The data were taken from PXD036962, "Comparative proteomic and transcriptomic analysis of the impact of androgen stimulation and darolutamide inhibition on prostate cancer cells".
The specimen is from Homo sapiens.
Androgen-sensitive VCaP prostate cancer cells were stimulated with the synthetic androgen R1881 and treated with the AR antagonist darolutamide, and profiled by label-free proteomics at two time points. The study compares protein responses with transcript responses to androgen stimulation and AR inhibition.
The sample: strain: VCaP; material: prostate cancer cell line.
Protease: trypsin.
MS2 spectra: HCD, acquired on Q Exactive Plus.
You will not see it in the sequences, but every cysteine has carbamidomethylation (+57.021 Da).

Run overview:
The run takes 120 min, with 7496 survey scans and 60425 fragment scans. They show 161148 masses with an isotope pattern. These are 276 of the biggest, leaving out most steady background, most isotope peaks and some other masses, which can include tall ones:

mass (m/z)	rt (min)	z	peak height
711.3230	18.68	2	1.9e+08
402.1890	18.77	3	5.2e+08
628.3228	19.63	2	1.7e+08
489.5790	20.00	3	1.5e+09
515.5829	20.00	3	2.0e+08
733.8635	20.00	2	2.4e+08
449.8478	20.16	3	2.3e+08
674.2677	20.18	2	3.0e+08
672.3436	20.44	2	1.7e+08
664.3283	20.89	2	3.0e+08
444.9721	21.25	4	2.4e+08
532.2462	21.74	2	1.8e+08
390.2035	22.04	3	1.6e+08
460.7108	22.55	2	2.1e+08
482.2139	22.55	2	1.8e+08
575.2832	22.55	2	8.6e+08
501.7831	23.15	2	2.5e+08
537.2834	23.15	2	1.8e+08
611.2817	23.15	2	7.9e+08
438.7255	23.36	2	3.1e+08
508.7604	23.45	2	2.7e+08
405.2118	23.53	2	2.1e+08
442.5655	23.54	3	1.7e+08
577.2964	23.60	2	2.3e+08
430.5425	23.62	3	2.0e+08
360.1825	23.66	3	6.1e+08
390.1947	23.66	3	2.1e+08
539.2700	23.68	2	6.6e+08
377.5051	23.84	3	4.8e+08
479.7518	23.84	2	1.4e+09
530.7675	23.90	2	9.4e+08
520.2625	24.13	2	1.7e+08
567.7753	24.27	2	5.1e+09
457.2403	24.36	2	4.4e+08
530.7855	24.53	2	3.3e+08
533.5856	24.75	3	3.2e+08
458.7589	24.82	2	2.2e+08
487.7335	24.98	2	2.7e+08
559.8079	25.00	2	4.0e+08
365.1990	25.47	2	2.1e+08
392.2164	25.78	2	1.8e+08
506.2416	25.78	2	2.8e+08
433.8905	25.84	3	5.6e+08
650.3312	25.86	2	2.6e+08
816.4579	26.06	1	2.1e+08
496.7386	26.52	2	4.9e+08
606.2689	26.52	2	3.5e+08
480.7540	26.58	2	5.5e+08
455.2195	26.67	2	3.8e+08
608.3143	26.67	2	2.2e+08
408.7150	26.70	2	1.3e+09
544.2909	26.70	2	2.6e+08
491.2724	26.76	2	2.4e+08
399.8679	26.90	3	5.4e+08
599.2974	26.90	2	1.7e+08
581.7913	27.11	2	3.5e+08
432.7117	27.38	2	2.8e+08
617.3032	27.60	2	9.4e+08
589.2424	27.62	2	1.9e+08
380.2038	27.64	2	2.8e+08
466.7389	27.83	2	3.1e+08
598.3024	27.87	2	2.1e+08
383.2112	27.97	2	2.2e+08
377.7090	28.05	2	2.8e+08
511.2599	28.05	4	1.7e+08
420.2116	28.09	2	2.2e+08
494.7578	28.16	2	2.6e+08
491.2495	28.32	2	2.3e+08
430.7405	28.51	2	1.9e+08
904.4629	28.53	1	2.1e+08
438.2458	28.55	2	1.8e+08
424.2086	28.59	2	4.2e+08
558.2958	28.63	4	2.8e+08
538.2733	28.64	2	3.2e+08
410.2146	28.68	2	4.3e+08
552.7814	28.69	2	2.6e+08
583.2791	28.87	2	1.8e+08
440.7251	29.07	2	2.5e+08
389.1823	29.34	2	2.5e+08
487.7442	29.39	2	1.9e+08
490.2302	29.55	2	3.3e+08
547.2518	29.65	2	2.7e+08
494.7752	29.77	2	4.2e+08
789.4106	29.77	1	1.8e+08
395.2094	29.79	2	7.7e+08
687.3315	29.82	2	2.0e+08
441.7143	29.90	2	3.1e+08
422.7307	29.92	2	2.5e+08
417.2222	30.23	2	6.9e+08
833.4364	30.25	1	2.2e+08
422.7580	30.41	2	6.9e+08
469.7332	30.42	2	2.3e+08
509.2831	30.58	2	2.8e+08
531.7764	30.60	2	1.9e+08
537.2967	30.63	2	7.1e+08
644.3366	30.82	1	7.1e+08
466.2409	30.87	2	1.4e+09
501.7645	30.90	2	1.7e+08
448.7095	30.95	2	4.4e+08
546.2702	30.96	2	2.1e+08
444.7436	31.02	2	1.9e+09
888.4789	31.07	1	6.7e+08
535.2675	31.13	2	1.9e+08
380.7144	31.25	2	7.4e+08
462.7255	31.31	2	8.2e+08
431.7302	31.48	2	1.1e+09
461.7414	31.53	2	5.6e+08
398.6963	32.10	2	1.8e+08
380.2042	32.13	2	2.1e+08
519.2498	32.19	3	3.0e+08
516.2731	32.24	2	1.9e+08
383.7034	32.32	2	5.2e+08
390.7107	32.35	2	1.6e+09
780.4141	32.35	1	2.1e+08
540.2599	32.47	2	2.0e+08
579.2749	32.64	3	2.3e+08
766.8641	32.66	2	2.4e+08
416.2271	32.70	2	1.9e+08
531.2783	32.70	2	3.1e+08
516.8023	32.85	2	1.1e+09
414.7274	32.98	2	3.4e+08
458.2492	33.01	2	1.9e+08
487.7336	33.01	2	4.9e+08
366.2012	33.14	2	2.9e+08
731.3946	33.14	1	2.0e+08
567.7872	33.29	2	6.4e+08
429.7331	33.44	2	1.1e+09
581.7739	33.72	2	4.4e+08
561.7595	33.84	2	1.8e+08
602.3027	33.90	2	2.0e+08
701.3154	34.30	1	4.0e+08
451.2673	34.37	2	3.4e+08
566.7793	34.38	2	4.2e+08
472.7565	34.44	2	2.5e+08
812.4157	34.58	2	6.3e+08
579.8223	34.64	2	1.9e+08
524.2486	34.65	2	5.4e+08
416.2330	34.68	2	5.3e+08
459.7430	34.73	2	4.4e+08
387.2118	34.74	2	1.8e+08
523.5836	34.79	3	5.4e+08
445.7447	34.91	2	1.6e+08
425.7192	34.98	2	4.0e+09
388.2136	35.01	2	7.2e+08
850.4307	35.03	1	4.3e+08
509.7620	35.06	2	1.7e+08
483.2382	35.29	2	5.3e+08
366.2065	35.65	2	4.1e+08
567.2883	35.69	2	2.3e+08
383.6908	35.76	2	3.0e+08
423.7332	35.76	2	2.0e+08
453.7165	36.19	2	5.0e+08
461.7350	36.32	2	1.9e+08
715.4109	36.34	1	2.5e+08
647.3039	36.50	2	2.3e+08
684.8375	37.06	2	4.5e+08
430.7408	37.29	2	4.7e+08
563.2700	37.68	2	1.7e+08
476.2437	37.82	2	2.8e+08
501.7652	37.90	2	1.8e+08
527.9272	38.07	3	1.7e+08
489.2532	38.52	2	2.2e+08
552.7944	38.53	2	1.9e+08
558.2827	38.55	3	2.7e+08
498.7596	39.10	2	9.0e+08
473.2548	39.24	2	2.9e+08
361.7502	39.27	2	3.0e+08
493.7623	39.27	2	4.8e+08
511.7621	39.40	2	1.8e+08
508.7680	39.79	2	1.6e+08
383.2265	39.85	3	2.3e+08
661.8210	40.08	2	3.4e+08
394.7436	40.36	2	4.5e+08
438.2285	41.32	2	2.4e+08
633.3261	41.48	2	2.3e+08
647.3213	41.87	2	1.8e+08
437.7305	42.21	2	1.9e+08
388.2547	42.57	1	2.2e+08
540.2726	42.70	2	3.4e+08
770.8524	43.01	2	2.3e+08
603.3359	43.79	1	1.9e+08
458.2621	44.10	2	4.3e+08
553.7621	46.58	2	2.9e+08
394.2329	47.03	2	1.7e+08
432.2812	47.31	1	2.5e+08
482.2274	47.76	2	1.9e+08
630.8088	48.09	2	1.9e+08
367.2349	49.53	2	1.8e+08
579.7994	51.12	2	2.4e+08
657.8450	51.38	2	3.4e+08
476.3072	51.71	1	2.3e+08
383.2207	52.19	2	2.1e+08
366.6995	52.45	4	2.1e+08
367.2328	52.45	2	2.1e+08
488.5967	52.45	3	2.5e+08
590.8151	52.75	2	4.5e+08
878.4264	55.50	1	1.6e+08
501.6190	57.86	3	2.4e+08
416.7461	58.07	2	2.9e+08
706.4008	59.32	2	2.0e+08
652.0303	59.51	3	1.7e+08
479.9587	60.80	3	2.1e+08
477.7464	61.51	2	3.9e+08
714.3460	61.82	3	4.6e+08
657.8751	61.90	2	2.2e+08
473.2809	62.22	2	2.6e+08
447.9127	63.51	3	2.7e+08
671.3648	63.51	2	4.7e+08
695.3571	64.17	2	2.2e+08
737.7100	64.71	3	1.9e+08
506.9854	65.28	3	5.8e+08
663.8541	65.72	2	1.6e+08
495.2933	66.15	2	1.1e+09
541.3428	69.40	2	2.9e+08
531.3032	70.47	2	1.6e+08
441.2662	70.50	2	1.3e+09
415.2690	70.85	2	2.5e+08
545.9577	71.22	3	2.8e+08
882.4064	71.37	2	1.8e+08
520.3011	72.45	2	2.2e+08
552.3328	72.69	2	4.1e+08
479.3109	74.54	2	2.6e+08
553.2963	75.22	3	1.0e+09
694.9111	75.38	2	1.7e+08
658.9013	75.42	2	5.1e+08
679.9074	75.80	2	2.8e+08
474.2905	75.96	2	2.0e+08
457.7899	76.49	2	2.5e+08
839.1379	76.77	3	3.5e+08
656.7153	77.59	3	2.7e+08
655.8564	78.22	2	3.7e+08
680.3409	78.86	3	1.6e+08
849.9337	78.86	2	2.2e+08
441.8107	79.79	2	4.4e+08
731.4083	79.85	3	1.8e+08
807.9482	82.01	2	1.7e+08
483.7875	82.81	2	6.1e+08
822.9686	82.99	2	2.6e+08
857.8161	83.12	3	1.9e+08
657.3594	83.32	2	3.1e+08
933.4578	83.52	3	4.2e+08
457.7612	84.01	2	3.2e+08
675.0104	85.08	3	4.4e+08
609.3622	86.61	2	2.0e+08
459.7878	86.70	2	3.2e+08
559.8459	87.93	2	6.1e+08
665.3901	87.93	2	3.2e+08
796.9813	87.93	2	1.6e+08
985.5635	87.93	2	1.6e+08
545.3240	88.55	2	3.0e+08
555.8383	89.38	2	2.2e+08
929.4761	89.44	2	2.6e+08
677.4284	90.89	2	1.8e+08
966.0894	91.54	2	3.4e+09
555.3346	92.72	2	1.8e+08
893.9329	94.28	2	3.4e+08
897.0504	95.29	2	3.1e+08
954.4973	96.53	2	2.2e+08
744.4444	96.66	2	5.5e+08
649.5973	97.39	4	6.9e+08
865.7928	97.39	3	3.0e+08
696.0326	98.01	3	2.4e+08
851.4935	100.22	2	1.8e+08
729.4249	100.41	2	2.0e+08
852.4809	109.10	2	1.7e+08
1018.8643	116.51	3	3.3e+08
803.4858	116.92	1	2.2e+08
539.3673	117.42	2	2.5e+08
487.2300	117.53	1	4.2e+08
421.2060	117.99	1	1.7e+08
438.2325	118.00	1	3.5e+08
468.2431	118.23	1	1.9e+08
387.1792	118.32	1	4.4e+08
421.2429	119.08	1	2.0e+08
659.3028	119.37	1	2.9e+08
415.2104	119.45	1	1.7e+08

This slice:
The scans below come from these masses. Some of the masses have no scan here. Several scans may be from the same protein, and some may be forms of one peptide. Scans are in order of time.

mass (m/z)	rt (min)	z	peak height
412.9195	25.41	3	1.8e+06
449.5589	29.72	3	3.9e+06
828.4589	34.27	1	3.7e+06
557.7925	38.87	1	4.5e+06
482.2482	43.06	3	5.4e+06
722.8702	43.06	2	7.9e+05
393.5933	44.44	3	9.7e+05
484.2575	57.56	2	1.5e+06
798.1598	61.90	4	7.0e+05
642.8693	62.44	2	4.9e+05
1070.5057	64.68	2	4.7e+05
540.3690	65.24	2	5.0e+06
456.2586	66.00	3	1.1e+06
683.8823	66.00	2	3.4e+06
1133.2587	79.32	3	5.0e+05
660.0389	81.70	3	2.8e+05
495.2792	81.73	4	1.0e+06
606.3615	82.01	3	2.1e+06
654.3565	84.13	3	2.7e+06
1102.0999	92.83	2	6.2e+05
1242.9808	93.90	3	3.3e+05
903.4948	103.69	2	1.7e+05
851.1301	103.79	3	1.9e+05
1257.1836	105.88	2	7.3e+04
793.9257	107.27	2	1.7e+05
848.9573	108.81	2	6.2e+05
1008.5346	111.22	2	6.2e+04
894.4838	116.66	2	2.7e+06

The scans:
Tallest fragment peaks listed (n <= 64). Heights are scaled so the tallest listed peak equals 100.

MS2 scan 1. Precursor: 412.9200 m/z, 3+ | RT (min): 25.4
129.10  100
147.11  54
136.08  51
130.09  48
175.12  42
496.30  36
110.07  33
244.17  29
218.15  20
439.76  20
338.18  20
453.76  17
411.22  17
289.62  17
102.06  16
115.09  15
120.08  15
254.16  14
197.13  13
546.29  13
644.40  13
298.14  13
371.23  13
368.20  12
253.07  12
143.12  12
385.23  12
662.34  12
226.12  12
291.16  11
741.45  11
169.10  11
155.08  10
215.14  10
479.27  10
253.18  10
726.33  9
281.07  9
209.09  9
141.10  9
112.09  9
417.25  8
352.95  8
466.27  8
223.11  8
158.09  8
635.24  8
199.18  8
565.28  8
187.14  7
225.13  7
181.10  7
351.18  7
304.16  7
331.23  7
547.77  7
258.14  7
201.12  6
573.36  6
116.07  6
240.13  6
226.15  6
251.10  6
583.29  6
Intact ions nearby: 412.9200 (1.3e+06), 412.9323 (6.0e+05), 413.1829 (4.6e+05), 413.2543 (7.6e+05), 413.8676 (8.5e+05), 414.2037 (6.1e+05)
Best hit: RPNKPAELIAK, firm, 99%
Source protein: Cullin-4B (CUL4B, Q13620) (or a close relative)
Assigned peaks:
y1-H2O+ 129.10
y1+ 147.11
y1-NH3+ 130.09
b4+ 496.30
y2+ 218.15
b8++ 453.76
internal-PAEL 411.22
imm. E 102.06
b2+ 254.16
y6+ 644.40
internal-PAE 298.14
y7++ 371.23
b3+ 368.20
y7+ 741.45
b4-NH3+ 479.27
imm. R-NH3 112.09
b3-NH3+ 351.18
y3+ 331.23
y2-NH3+ 201.12
y5+ 573.36

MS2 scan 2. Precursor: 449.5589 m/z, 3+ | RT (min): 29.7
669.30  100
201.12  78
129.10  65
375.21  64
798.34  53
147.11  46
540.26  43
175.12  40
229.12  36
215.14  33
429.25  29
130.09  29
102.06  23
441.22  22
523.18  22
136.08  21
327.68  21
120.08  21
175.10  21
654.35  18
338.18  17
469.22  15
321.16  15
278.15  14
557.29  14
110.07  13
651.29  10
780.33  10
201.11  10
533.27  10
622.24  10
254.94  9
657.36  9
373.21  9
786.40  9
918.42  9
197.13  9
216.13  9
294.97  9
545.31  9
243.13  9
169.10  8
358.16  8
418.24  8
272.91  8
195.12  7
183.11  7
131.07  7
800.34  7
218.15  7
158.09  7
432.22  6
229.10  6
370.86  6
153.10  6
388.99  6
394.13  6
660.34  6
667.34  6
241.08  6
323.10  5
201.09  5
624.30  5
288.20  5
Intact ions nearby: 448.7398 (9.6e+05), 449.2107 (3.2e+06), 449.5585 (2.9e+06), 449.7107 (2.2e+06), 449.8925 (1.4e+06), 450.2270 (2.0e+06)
Best hit: VNSKEEN[Deamidated]GIPMK, firm, 98%
Source protein: Inorganic pyrophosphatase 2, mitochondrial (PPA2, Q9H2U2)
Assigned peaks:
y1-H2O+ 129.10
y3+ 375.21
y1+ 147.11
b4+ 429.25
y1-NH3+ 130.09
imm. E 102.06
y2+ 278.15
y8+ 918.42
y5+ 545.31
y6+ 660.34
y11++ 624.30

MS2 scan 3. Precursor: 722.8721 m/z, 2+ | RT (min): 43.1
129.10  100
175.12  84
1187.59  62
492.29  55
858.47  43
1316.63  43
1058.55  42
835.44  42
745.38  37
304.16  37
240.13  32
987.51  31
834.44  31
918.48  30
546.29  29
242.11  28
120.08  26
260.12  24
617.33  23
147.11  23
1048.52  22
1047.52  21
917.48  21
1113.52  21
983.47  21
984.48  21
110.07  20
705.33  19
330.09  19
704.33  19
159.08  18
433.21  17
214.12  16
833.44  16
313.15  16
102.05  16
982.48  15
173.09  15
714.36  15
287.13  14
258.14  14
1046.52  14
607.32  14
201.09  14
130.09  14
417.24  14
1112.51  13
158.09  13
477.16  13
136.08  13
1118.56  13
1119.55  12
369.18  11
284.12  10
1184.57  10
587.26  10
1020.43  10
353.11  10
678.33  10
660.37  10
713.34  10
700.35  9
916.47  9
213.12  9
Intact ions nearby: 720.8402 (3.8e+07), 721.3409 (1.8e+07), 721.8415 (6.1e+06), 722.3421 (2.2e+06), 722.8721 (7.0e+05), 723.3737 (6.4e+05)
Best hit: KEEAEIQAELER, firm, 99%
Source protein: Serine/threonine-protein kinase tousled-like 1 (TLK1, Q9UKI8) (or a close relative)
Assigned peaks:
y1+ 175.12
y10+ 1187.59
y7+ 858.47
y11+ 1316.63
y9+ 1058.55
y6+ 745.38
y2+ 304.16
b2-H2O+ 240.13
y8+ 987.51
y4+ 546.29
y5+ 617.33
imm. E 102.05
precursor-NH3++ 714.36
y2-NH3+ 287.13
b2+ 258.14
y3+ 417.24
y1-NH3+ 158.09
b3-H2O+ 369.18
b5+ 587.26
b6+ 700.35

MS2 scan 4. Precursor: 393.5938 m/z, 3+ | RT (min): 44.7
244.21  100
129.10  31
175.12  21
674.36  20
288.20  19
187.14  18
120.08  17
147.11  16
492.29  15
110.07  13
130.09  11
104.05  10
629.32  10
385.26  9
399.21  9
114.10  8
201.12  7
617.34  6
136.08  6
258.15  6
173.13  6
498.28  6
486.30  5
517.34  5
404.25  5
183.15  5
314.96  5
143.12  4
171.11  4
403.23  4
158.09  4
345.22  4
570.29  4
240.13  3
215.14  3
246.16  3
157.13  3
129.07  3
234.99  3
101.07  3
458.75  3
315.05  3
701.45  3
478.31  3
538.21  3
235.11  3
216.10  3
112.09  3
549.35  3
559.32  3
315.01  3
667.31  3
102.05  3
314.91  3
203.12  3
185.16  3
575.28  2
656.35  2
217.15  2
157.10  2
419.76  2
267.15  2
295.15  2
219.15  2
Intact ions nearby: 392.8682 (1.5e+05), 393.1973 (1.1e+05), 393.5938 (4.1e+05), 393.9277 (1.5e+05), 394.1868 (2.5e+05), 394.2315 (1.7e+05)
Best hit: KLVHAIIGSLK, good, 90%
Source protein: Mediator of RNA polymerase II transcription subunit 23 (MED23, Q9ULK4)
Assigned peaks:
y1-H2O+ 129.10
y1+ 147.11
imm. H 110.07
y1-NH3+ 130.09
y5+ 517.34
y4+ 404.25
y7+ 701.45
b4+ 478.31
b5+ 549.35
y8++ 419.76

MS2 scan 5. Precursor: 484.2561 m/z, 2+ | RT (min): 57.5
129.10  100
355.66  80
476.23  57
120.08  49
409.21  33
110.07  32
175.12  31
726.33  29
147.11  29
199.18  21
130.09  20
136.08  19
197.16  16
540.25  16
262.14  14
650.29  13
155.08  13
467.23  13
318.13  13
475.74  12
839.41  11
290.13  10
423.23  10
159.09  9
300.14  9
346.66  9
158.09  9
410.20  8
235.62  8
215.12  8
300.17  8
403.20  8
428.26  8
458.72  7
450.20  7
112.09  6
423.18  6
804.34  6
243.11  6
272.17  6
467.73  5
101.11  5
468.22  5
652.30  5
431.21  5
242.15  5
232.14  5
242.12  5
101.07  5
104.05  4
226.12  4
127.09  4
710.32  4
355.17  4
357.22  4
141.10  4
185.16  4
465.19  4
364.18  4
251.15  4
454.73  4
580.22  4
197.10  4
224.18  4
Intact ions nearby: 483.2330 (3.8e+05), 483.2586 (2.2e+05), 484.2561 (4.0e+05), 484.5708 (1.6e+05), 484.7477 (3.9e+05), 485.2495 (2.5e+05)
Best hit: KIWMFDK, firm, 99%
Source protein: NAD-dependent malic enzyme, mitochondrial (ME2, P23368)
Assigned peaks:
y1-H2O+ 129.10
imm. F 120.08
y3+ 409.21
y5+ 726.33
y1+ 147.11
y1-NH3+ 130.09
y4+ 540.25
y2+ 262.14
precursor-NH3++ 475.74
y6+ 839.41
imm. W 159.09
b3+ 428.26
a1+ 101.11
internal-IWM 431.21
imm. M 104.05
internal-WMF 465.19
internal-WMFD 580.22
b2-H2O+ 224.18

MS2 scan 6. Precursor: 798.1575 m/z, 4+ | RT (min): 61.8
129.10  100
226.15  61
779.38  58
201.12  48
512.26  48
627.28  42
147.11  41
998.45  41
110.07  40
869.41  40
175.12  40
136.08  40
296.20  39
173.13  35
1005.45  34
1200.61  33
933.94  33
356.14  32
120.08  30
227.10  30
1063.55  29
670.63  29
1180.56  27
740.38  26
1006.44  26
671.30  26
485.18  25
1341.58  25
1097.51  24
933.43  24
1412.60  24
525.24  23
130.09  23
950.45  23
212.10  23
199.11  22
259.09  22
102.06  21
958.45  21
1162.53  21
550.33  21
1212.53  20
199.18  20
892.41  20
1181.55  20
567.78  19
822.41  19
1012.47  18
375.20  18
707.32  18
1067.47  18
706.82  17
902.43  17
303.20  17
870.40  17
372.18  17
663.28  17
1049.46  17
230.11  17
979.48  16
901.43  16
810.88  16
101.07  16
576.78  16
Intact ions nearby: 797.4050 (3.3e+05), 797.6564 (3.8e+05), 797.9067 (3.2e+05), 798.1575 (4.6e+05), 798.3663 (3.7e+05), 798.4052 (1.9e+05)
Best hit: LSIPKPNLNSTGVNMM[Oxidation]SSVHLQQNNYGVK isolated at M+3, tentative, 50% or LSIPKPN[Deamidated]LNSTGVNMM[Oxidation]SSVHLQQNNYGVK isolated at M+2, speculative, 15% or LSIPKPNLNSTGVNM[Oxidation]MSSVHLQQNNYGVK isolated at M+3, speculative, 10% or LSIPKPNLN[Deamidated]STGVNMM[Oxidation]SSVHLQQNNYGVK isolated at M+2, speculative, 10% or something else, speculative, 15%
Source protein: Activity-dependent neuroprotector homeobox protein (ADNP, Q9H2P0)
Assigned peaks under the best match:
y1-H2O+ 129.10
b2+ 201.12
y1+ 147.11
imm. H 110.07
imm. Y 136.08
b3-H2O+ 296.20
a2+ 173.13
y10+ 1200.61
y16++ isotope 933.94
y9+ 1063.55
y16++ 933.43
y1-NH3+ 130.09
y8+ 950.45
y21++ 1162.53
internal-PKPNL 550.33
y7+ 822.41
y3+ 303.20
y14++ 810.88
imm. Q 101.07

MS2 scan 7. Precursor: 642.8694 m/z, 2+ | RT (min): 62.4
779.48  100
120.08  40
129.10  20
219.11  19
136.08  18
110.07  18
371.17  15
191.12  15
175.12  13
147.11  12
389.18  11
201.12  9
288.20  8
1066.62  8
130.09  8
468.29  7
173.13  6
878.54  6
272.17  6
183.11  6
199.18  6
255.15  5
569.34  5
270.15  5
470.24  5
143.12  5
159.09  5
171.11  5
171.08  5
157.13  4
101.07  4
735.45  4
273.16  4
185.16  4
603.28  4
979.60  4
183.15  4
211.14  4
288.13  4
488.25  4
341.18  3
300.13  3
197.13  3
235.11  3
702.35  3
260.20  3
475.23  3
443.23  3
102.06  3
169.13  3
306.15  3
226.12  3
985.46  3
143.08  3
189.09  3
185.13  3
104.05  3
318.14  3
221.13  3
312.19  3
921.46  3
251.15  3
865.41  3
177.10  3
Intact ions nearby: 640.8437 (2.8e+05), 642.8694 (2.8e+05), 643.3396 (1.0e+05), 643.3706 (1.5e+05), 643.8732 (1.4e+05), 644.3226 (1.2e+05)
Best hit: AFSTVPLTPVPR, firm, 99%
Source protein: Cip1-interacting zinc finger protein (CIZ1, Q9ULV3)
Assigned peaks:
y7+ 779.48
imm. F 120.08
b2+ 219.11
a2+ 191.12
y1+ 175.12
b4-H2O+ 389.18
internal-TV 201.12
y10+ 1066.62
y4+ 468.29
internal-TV-CO 173.13
y8+ 878.54
y2+ 272.17
internal-TV-H2O 183.11
y2-NH3+ 255.15
y5+ 569.34
internal-ST-H2O 171.08
y9+ 979.60
internal-PL-CO 183.15
internal-PL 211.14
b3-H2O+ 288.13
b5-H2O+ 488.25
internal-VP 197.13
internal-FS 235.11
internal-VP-CO 169.13
b3+ 306.15
internal-ST 189.09
internal-PLT 312.19

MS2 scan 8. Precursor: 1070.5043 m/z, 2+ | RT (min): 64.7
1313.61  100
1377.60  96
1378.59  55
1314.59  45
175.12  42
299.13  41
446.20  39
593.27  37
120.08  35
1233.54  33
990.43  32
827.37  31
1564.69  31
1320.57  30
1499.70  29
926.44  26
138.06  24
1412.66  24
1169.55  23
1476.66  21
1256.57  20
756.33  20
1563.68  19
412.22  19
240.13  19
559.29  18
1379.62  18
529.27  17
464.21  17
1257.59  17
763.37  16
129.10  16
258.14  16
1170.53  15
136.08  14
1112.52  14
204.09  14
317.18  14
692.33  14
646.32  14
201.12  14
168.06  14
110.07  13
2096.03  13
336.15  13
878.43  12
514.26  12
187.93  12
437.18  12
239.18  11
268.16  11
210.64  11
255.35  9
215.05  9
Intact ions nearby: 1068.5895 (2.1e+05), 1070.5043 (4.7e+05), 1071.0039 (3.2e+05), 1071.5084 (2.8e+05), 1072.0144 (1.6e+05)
Best hit: ISGATFSVGSGSVYAYGVM[Oxidation]DR, firm, 99%
Source protein: Proteasome subunit beta type-5 (PSMB5, P28074)
Assigned peaks:
y13-CH4SO+ 1313.61
y13+ 1377.60
y1+ 175.12
y5+ 593.27
imm. F 120.08
y11+ 1233.54
y8+ 990.43
y7+ 827.37
y12+ 1320.57
y15-CH4SO+ 1499.70
y11-CH4SO+ 1169.55
y14+ 1476.66
y6+ 756.33
b5-H2O+ 412.22
b3-H2O+ 240.13
b6-H2O+ 559.29
y5-CH4SO+ 529.27
y7-CH4SO+ 763.37
b3+ 258.14
imm. Y 136.08
y6-CH4SO+ 692.33
b7-H2O+ 646.32
b2+ 201.12
internal-TFS 336.15
y3+ 437.18

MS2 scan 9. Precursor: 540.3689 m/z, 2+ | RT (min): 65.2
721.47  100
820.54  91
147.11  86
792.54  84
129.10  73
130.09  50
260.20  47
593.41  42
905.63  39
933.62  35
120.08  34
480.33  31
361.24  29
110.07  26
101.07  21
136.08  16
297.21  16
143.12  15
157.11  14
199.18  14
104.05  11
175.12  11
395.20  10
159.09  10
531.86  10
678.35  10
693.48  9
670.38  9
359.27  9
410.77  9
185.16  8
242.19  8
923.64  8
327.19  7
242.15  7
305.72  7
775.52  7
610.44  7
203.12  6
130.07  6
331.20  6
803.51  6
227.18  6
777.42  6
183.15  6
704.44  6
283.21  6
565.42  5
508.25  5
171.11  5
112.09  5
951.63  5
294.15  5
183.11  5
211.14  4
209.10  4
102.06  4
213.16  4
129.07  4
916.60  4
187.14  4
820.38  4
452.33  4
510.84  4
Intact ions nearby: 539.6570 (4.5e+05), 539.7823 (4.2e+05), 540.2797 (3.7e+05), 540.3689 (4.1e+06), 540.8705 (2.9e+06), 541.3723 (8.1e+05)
Best hit: RPLLLQVLK, firm, 99%
Source protein: Telomere length regulation protein TEL2 homolog (TELO2, Q9Y4R8)
Assigned peaks:
b6+ 721.47
b7+ 820.54
y1+ 147.11
a7+ 792.54
y1-H2O+ 129.10
y1-NH3+ 130.09
y2+ 260.20
b5+ 593.41
a8+ 905.63
b8+ 933.62
b4+ 480.33
b6++ 361.24
imm. Q 101.07
b5++ 297.21
internal-LL-CO 199.18
precursor-NH3++ 531.86
a6+ 693.48
y3+ 359.27
b7++ 410.77
internal-VL-CO 185.16
y2-H2O+ 242.19
internal-LQ 242.15
b7-NH3+ 803.51
internal-LL 227.18
internal-PL-CO 183.15
b6-NH3+ 704.44
a5+ 565.42
imm. R-NH3 112.09
internal-PL 211.14
internal-VL 213.16
b8-NH3+ 916.60
a4+ 452.33

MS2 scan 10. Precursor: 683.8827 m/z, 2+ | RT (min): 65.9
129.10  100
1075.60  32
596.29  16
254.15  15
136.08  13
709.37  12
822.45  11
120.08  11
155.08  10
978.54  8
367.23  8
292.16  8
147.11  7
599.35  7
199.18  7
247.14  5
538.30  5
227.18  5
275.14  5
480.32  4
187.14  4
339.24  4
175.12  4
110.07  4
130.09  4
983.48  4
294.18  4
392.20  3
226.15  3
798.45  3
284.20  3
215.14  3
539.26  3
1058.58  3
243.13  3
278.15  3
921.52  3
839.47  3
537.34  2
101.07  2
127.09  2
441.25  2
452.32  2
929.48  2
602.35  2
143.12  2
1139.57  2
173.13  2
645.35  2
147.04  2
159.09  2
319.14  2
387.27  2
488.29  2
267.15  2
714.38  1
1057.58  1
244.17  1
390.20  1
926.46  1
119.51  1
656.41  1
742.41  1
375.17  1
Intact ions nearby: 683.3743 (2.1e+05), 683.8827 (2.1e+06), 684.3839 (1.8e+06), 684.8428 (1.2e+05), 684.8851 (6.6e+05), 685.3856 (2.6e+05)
Best hit: YKPGVLLGFNMK, firm, 99%
Source protein: Activity-dependent neuroprotector homeobox protein (ADNP, Q9H2P0)
Assigned peaks:
y1-H2O+ 129.10
y10+ 1075.60
y5+ 596.29
internal-PGV 254.15
imm. Y 136.08
y6+ 709.37
y7+ 822.45
imm. F 120.08
y9+ 978.54
internal-PGVL 367.23
b2+ 292.16
y1+ 147.11
y10++ 538.30
b2-NH3+ 275.14
internal-PGVLL 480.32
y1-NH3+ 130.09
y3+ 392.20
internal-LLG 284.20
y4+ 539.26
y10-NH3+ 1058.58
y2+ 278.15
y8+ 921.52
internal-PGVLLG 537.34
y11++ 602.35
internal-GFN 319.14
b9++ 488.29
y3-NH3+ 375.17

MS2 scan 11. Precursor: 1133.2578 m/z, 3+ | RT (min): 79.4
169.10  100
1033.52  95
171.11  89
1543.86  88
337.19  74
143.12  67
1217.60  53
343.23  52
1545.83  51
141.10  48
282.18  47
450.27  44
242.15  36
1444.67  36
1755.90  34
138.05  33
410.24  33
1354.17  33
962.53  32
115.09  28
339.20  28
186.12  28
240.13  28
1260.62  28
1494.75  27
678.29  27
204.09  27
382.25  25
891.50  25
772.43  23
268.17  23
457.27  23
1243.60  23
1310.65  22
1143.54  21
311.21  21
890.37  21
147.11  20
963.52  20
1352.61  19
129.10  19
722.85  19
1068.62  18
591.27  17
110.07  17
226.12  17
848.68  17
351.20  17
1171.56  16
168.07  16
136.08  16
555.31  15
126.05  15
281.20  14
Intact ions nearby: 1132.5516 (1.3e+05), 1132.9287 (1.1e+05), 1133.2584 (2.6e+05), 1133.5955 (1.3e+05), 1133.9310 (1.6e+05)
Best hit: GIAPAPALSVSPQNN[Deamidated]HSPDPGLSNLAASYLNPVK, tentative, 40% or GIAPAPALSVSPQN[Deamidated]NHSPDPGLSNLAASYLNPVK, tentative, 40% or GIAPAPALSVSPQ[Deamidated]NNHSPDPGLSNLAASYLNPVK, speculative, 10%
Source protein: Kinesin-like protein KIF13B (KIF13B, Q9NQT8)
Assigned peaks under the best match:
internal-AP 169.10
b2+ 171.11
y15+ 1543.86
internal-APAP 337.19
a2+ 143.12
y23++ 1217.60
y3+ 343.23
internal-AP-CO 141.10
internal-IAP 282.18
internal-PAPAL 450.27
b3+ 242.15
y17+ 1755.90
b5+ 410.24
y26++ 1354.17
y9+ 962.53
b4+ 339.20
internal-APA 240.13
y29++ 1494.75
a5+ 382.25
y8+ 891.50
y15++ 772.43
internal-PGL 268.17
y4+ 457.27
y25++ 1310.65
a4+ 311.21
y1+ 147.11
y1-H2O+ 129.10
imm. H 110.07
internal-PQ 226.12
imm. Y 136.08
internal-PALSVS 555.31

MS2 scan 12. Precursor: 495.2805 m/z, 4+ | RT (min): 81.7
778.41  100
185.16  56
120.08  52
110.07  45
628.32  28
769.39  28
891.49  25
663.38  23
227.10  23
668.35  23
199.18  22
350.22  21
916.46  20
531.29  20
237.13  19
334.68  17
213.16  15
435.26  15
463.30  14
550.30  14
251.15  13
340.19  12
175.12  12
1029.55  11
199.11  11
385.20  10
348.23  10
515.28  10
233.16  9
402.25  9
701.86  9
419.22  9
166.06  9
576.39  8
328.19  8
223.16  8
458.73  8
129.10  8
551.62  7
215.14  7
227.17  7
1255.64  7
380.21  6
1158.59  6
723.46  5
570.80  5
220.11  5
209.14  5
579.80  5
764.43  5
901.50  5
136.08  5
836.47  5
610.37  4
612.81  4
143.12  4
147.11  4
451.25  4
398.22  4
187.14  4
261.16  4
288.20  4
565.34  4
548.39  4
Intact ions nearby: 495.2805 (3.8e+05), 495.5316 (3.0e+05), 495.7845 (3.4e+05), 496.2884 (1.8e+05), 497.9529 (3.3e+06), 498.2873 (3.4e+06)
Best hit: LLVHLFPELFTHENLR, firm, 99%
Source protein: BEN domain-containing protein 3 (BEND3, Q5T5X7)
Assigned peaks:
imm. F 120.08
imm. H 110.07
y10++ 628.32
y6+ 769.39
internal-PE 227.10
y5+ 668.35
a2+ 199.18
internal-LVH 350.22
y7+ 916.46
y4+ 531.29
internal-VH 237.13
y5++ 334.68
b4+ 463.30
internal-HL 251.15
internal-PEL 340.19
y1+ 175.12
y8+ 1029.55
internal-PE-CO 199.11
y6++ 385.20
y8++ 515.28
internal-LF-CO 233.16
y3+ 402.25
y11++ 701.86
y10+++ 419.22
b5+ 576.39
internal-HL-CO 223.16
y7++ 458.73
y13+++ 551.62
b2+ 227.17
y10+ 1255.64
y9+ 1158.59
y9-H2O++ 570.80
internal-VH-CO 209.14
y9++ 579.80
internal-HLF 398.22
internal-LF 261.16
y2+ 288.20
a5+ 548.39
Probable second peptide in the scan: VLDLDLFR (2+, m/z 495.79): b2+ 213.16, b3+ 328.19, y4+ 550.30, y5+ 663.38, y6+ 778.41, y7+ 891.49

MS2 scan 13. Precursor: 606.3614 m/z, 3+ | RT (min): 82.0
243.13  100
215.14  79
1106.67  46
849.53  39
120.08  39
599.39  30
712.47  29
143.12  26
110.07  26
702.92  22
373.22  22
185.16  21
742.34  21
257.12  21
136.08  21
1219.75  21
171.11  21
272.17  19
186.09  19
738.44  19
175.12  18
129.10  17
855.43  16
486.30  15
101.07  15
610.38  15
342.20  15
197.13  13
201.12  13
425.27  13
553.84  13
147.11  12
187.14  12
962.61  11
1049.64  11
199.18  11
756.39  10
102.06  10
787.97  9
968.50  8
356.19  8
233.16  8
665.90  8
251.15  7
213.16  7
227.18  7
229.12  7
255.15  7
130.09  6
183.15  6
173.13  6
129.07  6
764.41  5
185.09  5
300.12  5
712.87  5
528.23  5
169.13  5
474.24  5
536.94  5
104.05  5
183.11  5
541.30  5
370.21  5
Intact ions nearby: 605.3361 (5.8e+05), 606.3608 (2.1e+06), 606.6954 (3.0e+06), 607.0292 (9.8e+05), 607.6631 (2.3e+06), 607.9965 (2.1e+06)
Best hit: LEVAGQLGSLHLLLTPR, firm, 99%
Source protein: Autophagy-related protein 2 homolog A (ATG2A, Q2TAZ0)
Assigned peaks:
b2+ 243.13
a2+ 215.14
y10+ 1106.67
y7+ 849.53
y5+ 599.39
y6+ 712.47
internal-VA-CO 143.12
imm. H 110.07
y13++ 702.92
y3+ 373.22
internal-AGQ 257.12
y11+ 1219.75
internal-VA 171.11
y2+ 272.17
internal-GQ 186.09
y14++ 738.44
y1+ 175.12
y4+ 486.30
imm. Q 101.07
y11++ 610.38
b3+ 342.20
internal-SL 201.12
y7++ 425.27
y10++ 553.84
y8+ 962.61
y9+ 1049.64
internal-LL-CO 199.18
imm. E 102.06
y15++ 787.97
y3-NH3+ 356.19
y12-NH3++ 665.90
internal-LH 251.15
internal-LL 227.18
internal-EV 229.12
y2-NH3+ 255.15
internal-SL-CO 173.13
internal-AG 129.07
internal-SL-H2O 183.11
internal-AGQL 370.21

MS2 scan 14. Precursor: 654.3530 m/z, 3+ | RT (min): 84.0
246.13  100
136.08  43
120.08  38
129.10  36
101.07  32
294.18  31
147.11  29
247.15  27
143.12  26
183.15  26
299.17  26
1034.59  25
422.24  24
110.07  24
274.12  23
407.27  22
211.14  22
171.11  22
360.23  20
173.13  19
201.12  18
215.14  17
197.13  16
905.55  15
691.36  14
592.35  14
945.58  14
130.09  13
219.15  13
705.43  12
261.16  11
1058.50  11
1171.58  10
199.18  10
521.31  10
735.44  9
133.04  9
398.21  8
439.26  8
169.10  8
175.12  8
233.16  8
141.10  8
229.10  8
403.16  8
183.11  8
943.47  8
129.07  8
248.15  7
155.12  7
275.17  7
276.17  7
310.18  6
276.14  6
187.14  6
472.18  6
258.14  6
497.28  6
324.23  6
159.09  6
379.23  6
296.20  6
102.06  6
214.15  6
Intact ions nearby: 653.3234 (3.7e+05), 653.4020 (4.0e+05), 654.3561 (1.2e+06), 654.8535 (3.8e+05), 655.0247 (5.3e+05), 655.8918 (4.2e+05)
Best hit: GLQLPAPLLDSMVEVHNK, good, 90%
Source protein: Putative GTP-binding protein 6 (GTPBP6, O43824)
Assigned peaks:
y1-H2O+ 129.10
imm. Q 101.07
y1+ 147.11
a2+ 143.12
b3+ 299.17
imm. H 110.07
b2+ 171.11
y12++ 691.36
y1-NH3+ 130.09
y2+ 261.16
y9+ 1058.50
y10+ 1171.58
y3+ 398.21
internal-PLLD 439.26
y8+ 943.47
y4+ 497.28
internal-PLL 324.23
internal-LPAP 379.23
imm. E 102.06

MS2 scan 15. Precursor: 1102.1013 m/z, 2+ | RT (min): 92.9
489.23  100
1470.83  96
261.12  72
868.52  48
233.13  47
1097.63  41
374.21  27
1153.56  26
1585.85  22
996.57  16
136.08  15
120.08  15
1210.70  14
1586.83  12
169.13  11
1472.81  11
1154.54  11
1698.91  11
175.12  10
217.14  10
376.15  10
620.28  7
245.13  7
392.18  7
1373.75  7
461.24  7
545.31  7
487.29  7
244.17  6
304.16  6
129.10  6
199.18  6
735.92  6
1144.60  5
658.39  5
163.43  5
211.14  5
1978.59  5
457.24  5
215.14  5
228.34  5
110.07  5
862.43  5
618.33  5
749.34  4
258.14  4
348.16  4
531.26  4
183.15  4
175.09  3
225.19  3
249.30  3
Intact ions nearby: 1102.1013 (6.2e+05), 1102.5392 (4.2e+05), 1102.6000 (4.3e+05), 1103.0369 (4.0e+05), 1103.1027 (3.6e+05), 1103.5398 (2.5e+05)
Best hit: LMPYLDPYITQPIIQIER, firm, 99%
Source protein: Phosphoinositide 3-kinase regulatory subunit 4 (PIK3R4, Q99570)
Assigned peaks:
internal-PYLD 489.23
y12+ 1470.83
internal-PY 261.12
y7+ 868.52
internal-PY-CO 233.13
y9+ 1097.63
internal-PYL 374.21
y13+ 1585.85
y8+ 996.57
imm. Y 136.08
y10+ 1210.70
y14+ 1698.91
y1+ 175.12
a2+ 217.14
internal-DPY 376.15
b2+ 245.13
y4+ 545.31
y2+ 304.16
y12++ 735.92
y5+ 658.39
internal-PI 211.14
internal-IT 215.14
b5+ 618.33
internal-PYLDPY 749.34
internal-PI-CO 183.15

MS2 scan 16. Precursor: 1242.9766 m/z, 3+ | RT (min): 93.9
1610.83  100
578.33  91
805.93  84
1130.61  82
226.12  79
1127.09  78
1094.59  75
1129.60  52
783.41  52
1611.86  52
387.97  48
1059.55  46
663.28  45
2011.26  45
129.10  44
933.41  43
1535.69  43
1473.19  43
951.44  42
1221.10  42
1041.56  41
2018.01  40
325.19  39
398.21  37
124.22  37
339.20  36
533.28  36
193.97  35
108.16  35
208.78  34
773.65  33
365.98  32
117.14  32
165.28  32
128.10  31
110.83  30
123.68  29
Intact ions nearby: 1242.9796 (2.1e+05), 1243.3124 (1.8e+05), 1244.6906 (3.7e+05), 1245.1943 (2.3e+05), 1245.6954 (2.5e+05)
Best hit: SMLSNFAQAPQLSVPGGLLGM[Oxidation]PGVNIAYLNTGIGGHK isolated at M+1, tentative, 45% or SM[Oxidation]LSNFAQAPQLSVPGGLLGMPGVNIAYLNTGIGGHK isolated at M+1, speculative, 5% or something else, tentative, 50%
Source protein: Transcriptional repressor p66-beta (GATAD2B, Q8WXI9), if the peptide is right
Assigned peaks under the best match:
y16++ 805.93
y8+ 783.41
y10+ 1059.55
b6-NH3+ 663.28
y1-H2O+ 129.10
b9-NH3+ 933.41
y4+ 398.21
internal-PQL 339.20

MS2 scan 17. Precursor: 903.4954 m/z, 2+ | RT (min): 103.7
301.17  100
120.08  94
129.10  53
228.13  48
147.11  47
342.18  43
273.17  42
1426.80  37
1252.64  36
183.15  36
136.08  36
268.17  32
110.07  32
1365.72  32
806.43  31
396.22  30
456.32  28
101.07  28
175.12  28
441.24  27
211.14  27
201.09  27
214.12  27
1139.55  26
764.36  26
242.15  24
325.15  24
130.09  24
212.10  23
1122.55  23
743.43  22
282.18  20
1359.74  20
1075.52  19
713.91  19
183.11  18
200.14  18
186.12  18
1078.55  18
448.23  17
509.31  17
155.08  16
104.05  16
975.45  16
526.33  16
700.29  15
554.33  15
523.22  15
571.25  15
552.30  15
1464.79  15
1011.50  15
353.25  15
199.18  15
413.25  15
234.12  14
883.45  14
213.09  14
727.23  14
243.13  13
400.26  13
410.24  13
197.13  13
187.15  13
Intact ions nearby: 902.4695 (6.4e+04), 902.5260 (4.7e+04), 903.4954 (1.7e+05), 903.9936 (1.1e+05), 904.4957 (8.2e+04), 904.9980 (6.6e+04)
Best hit: GGVQVLLQQW[Dioxidation]IEYIK, good, 85% or something else, speculative, 15%
Source protein: Cullin-4B (CUL4B, Q13620)
Assigned peaks:
y1-H2O+ 129.10
y1+ 147.11
b4+ 342.18
y9+ 1252.64
imm. Y 136.08
y10+ 1365.72
imm. Q 101.07
b5+ 441.24
b3+ 214.12
y8+ 1139.55
b4-NH3+ 325.15
y1-NH3+ 130.09
y8-NH3+ 1122.55
a3+ 186.12
b6+ 554.33
y4+ 552.30
y11+ 1464.79
y7+ 1011.50
a5+ 413.25
y6+ 883.45

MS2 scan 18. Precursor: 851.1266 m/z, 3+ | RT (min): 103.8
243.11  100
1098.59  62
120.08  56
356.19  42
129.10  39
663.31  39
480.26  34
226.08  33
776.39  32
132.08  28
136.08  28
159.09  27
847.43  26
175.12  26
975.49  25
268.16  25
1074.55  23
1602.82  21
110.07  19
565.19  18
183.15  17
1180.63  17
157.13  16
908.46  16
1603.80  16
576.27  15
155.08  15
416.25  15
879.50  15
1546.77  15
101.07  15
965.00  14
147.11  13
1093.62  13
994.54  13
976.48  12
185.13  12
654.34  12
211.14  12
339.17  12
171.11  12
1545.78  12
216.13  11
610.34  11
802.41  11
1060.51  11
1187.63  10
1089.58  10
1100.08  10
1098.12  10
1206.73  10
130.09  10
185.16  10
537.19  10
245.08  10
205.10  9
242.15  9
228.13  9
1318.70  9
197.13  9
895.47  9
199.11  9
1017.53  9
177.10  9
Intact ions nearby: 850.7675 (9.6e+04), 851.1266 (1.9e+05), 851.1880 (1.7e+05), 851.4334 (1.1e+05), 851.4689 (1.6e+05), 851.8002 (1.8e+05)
Best hit: NQLPGLLGGVGPMHSVVQLFQGFR, firm, 99%
Source protein: Autophagy-related protein 2 homolog A (ATG2A, Q2TAZ0)
Assigned peaks:
b2+ 243.11
y21++ 1098.59
imm. F 120.08
b3+ 356.19
b2-NH3+ 226.08
y1+ 175.12
internal-LPG 268.16
y14+ 1602.82
imm. H 110.07
y10+ 1180.63
y17++ 908.46
imm. Q 101.07
y18++ 965.00
y9+ 1093.62
y8+ 994.54
y5+ 654.34
b3-NH3+ 339.17
y13+ 1545.78
y21-H2O++ 1089.58
internal-LGG 228.13
y7+ 895.47

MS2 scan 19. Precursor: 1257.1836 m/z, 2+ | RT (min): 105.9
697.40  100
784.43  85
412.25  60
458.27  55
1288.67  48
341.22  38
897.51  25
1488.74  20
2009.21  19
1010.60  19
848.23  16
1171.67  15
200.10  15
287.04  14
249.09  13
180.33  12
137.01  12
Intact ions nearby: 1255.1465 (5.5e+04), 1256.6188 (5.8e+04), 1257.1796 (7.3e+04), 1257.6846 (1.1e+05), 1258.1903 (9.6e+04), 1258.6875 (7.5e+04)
Best hit: LVQAIQATAETVYDILSPAAPVSR, good, 90%
Source protein: Autophagy-related protein 2 homolog A (ATG2A, Q2TAZ0)
Assigned peaks:
y7+ 697.40
y8+ 784.43
b4+ 412.25
y4+ 458.27
y12+ 1288.67
b3+ 341.22
y9+ 897.51
y10+ 1010.60
internal-QA 200.10

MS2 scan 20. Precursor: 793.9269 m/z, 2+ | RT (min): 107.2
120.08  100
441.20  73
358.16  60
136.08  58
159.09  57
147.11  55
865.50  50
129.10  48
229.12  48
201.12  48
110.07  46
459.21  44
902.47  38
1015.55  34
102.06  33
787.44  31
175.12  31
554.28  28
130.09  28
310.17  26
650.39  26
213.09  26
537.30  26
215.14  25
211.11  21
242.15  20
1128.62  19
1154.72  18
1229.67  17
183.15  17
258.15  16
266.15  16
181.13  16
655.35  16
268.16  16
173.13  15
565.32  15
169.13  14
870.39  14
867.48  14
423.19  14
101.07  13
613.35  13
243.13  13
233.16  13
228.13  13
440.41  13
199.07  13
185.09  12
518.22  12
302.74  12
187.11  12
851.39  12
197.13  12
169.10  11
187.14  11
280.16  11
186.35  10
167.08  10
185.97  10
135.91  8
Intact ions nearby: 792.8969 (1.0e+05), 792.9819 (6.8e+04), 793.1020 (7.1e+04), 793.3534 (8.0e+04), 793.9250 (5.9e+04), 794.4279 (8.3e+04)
Best hit: [Formyl]-SLETLLDHLGGLYK, good, 90%
Source protein: Mediator of RNA polymerase II transcription subunit 23 (MED23, Q9ULK4)
Assigned peaks:
b4-H2O+ 441.20
b3+ 358.16
imm. Y 136.08
y1+ 147.11
y1-H2O+ 129.10
b2+ 229.12
a2+ 201.12
imm. H 110.07
b4+ 459.21
y8+ 902.47
y9+ 1015.55
imm. E 102.06
y7+ 787.44
b10++ 554.28
y1-NH3+ 130.09
y2+ 310.17
y6+ 650.39
y5+ 537.30
internal-TL 215.14
b2-H2O+ 211.11
y10+ 1128.62
y11+ 1229.67
internal-LE 243.13
internal-LGG 228.13
internal-TL-H2O 197.13
internal-TL-CO 187.14

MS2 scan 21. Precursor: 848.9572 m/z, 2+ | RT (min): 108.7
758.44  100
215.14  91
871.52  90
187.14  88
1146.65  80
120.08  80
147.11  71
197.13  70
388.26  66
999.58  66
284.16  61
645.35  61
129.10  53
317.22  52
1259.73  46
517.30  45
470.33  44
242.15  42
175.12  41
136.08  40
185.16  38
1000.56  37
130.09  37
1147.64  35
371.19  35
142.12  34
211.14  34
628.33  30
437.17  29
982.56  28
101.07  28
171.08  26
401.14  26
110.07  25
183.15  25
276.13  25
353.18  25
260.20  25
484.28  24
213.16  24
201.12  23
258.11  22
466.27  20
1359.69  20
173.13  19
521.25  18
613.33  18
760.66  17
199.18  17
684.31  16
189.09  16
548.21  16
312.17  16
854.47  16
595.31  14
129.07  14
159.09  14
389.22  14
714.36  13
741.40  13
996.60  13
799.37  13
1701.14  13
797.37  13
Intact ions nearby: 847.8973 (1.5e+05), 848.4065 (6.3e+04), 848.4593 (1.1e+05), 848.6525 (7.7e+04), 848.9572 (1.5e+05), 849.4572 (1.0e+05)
Best hit: no reliable match

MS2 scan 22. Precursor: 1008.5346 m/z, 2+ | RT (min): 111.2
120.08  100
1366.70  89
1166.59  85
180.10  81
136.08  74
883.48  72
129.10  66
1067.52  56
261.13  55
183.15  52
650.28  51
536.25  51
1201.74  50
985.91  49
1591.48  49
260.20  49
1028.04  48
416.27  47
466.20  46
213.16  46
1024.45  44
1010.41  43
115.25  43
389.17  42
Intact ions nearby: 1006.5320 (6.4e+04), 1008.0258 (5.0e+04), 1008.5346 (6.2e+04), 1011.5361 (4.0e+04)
Best hit: IM[Oxidation]QFLSIVNTMFATINR isolated at M+1, good, 85% or something else, speculative, 15%
Source protein: Serine/threonine-protein kinase SMG1 (SMG1, Q96Q15)
Assigned peaks:
imm. F 120.08
y12+ 1366.70
y10+ 1166.59
y9+ 1067.52
b2+ 261.13
b4+ 536.25

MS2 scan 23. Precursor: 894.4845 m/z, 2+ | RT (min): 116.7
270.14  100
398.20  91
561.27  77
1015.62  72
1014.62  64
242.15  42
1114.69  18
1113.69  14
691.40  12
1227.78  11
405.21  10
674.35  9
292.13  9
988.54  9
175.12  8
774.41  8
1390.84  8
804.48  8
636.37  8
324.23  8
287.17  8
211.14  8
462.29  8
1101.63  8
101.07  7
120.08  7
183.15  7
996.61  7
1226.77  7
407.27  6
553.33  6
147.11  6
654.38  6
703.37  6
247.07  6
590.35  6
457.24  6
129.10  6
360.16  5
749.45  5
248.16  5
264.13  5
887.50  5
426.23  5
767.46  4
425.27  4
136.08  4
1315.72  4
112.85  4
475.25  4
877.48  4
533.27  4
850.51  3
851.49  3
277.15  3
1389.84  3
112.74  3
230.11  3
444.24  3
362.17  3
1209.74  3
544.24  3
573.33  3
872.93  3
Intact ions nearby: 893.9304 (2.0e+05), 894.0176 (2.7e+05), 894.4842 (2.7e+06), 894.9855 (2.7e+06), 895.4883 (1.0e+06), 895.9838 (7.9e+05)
Best hit: MDILDVLTLAAQELSR, good, 85% or something else, speculative, 15%
Source protein: Telomere length regulation protein TEL2 homolog (TELO2, Q9Y4R8)
Assigned peaks:
y9+ 988.54
y1+ 175.12
y7+ 774.41
y10+ 1101.63
imm. Q 101.07
y6+ 703.37
b2+ 247.07
b3+ 360.16
y8+ 887.50
y12+ 1315.72

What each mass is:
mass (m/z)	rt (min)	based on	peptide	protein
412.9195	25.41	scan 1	RPNKPAELIAK	CUL4B (or a close relative)
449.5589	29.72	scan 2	VNSKEEN[Deamidated]GIPMK	PPA2
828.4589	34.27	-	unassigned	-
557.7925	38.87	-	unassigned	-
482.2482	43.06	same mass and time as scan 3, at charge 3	KEEAEIQAELER	TLK1 (or a close relative)
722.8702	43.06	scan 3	KEEAEIQAELER	TLK1 (or a close relative)
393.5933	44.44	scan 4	KLVHAIIGSLK	MED23
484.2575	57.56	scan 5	KIWMFDK	ME2
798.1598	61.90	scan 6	LSIPKPNLNSTGVNMM[Oxidation]SSVHLQQNNYGVK isolated at M+3 (modification uncertain)	ADNP
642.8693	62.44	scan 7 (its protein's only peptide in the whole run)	AFSTVPLTPVPR	CIZ1 (rests on one peptide)
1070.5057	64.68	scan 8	ISGATFSVGSGSVYAYGVM[Oxidation]DR	PSMB5
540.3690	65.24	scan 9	RPLLLQVLK	TELO2
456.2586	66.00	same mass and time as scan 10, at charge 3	YKPGVLLGFNMK	ADNP
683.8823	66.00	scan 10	YKPGVLLGFNMK	ADNP
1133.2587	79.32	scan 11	GIAPAPALSVSPQNN[Deamidated]HSPDPGLSNLAASYLNPVK (site uncertain)	KIF13B
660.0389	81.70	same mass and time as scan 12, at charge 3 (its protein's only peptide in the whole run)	LLVHLFPELFTHENLR	BEND3 (rests on one peptide)
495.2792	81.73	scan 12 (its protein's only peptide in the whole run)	LLVHLFPELFTHENLR	BEND3 (rests on one peptide)
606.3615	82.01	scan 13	LEVAGQLGSLHLLLTPR	ATG2A
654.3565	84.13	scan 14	GLQLPAPLLDSMVEVHNK	GTPBP6
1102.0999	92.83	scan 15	LMPYLDPYITQPIIQIER	PIK3R4
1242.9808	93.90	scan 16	SMLSNFAQAPQLSVPGGLLGM[Oxidation]PGVNIAYLNTGIGGHK isolated at M+1 (only a guess)	GATAD2B, if the peptide is right
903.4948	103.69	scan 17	GGVQVLLQQW[Dioxidation]IEYIK	CUL4B
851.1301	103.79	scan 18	NQLPGLLGGVGPMHSVVQLFQGFR	ATG2A
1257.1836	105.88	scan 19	LVQAIQATAETVYDILSPAAPVSR	ATG2A
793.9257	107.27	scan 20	[Formyl]-SLETLLDHLGGLYK	MED23
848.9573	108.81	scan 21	unassigned	-
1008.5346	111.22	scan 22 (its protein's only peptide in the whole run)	IM[Oxidation]QFLSIVNTMFATINR isolated at M+1	SMG1 (rests on one peptide)
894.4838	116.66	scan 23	MDILDVLTLAAQELSR	TELO2

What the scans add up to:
- Scans 1 and 17: 2 peptides of Cullin-4B (CUL4B, Q13620). These scans cover residues 485-499 and 555-565 of its 913 residues. 1 of the peptides could also come from a close relative.
- Scans 4 and 20: 2 peptides of Mediator of RNA polymerase II transcription subunit 23 (MED23, Q9ULK4). These scans cover residues 983-996 and 1025-1035 of its 1368 residues.
- Scans 6 and 10: 2 peptides of Activity-dependent neuroprotector homeobox protein (ADNP, Q9H2P0). These scans cover residues 307-335 and 818-829 of its 1102 residues.
- Scans 9 and 23: 2 peptides of Telomere length regulation protein TEL2 homolog (TELO2, Q9Y4R8). These scans cover residues 329-337 and 610-625 of its 837 residues.
- Scans 13, 18 and 19: 3 peptides of Autophagy-related protein 2 homolog A (ATG2A, Q2TAZ0). These scans cover residues 276-292, 1739-1762 and 1804-1827 of its 1938 residues.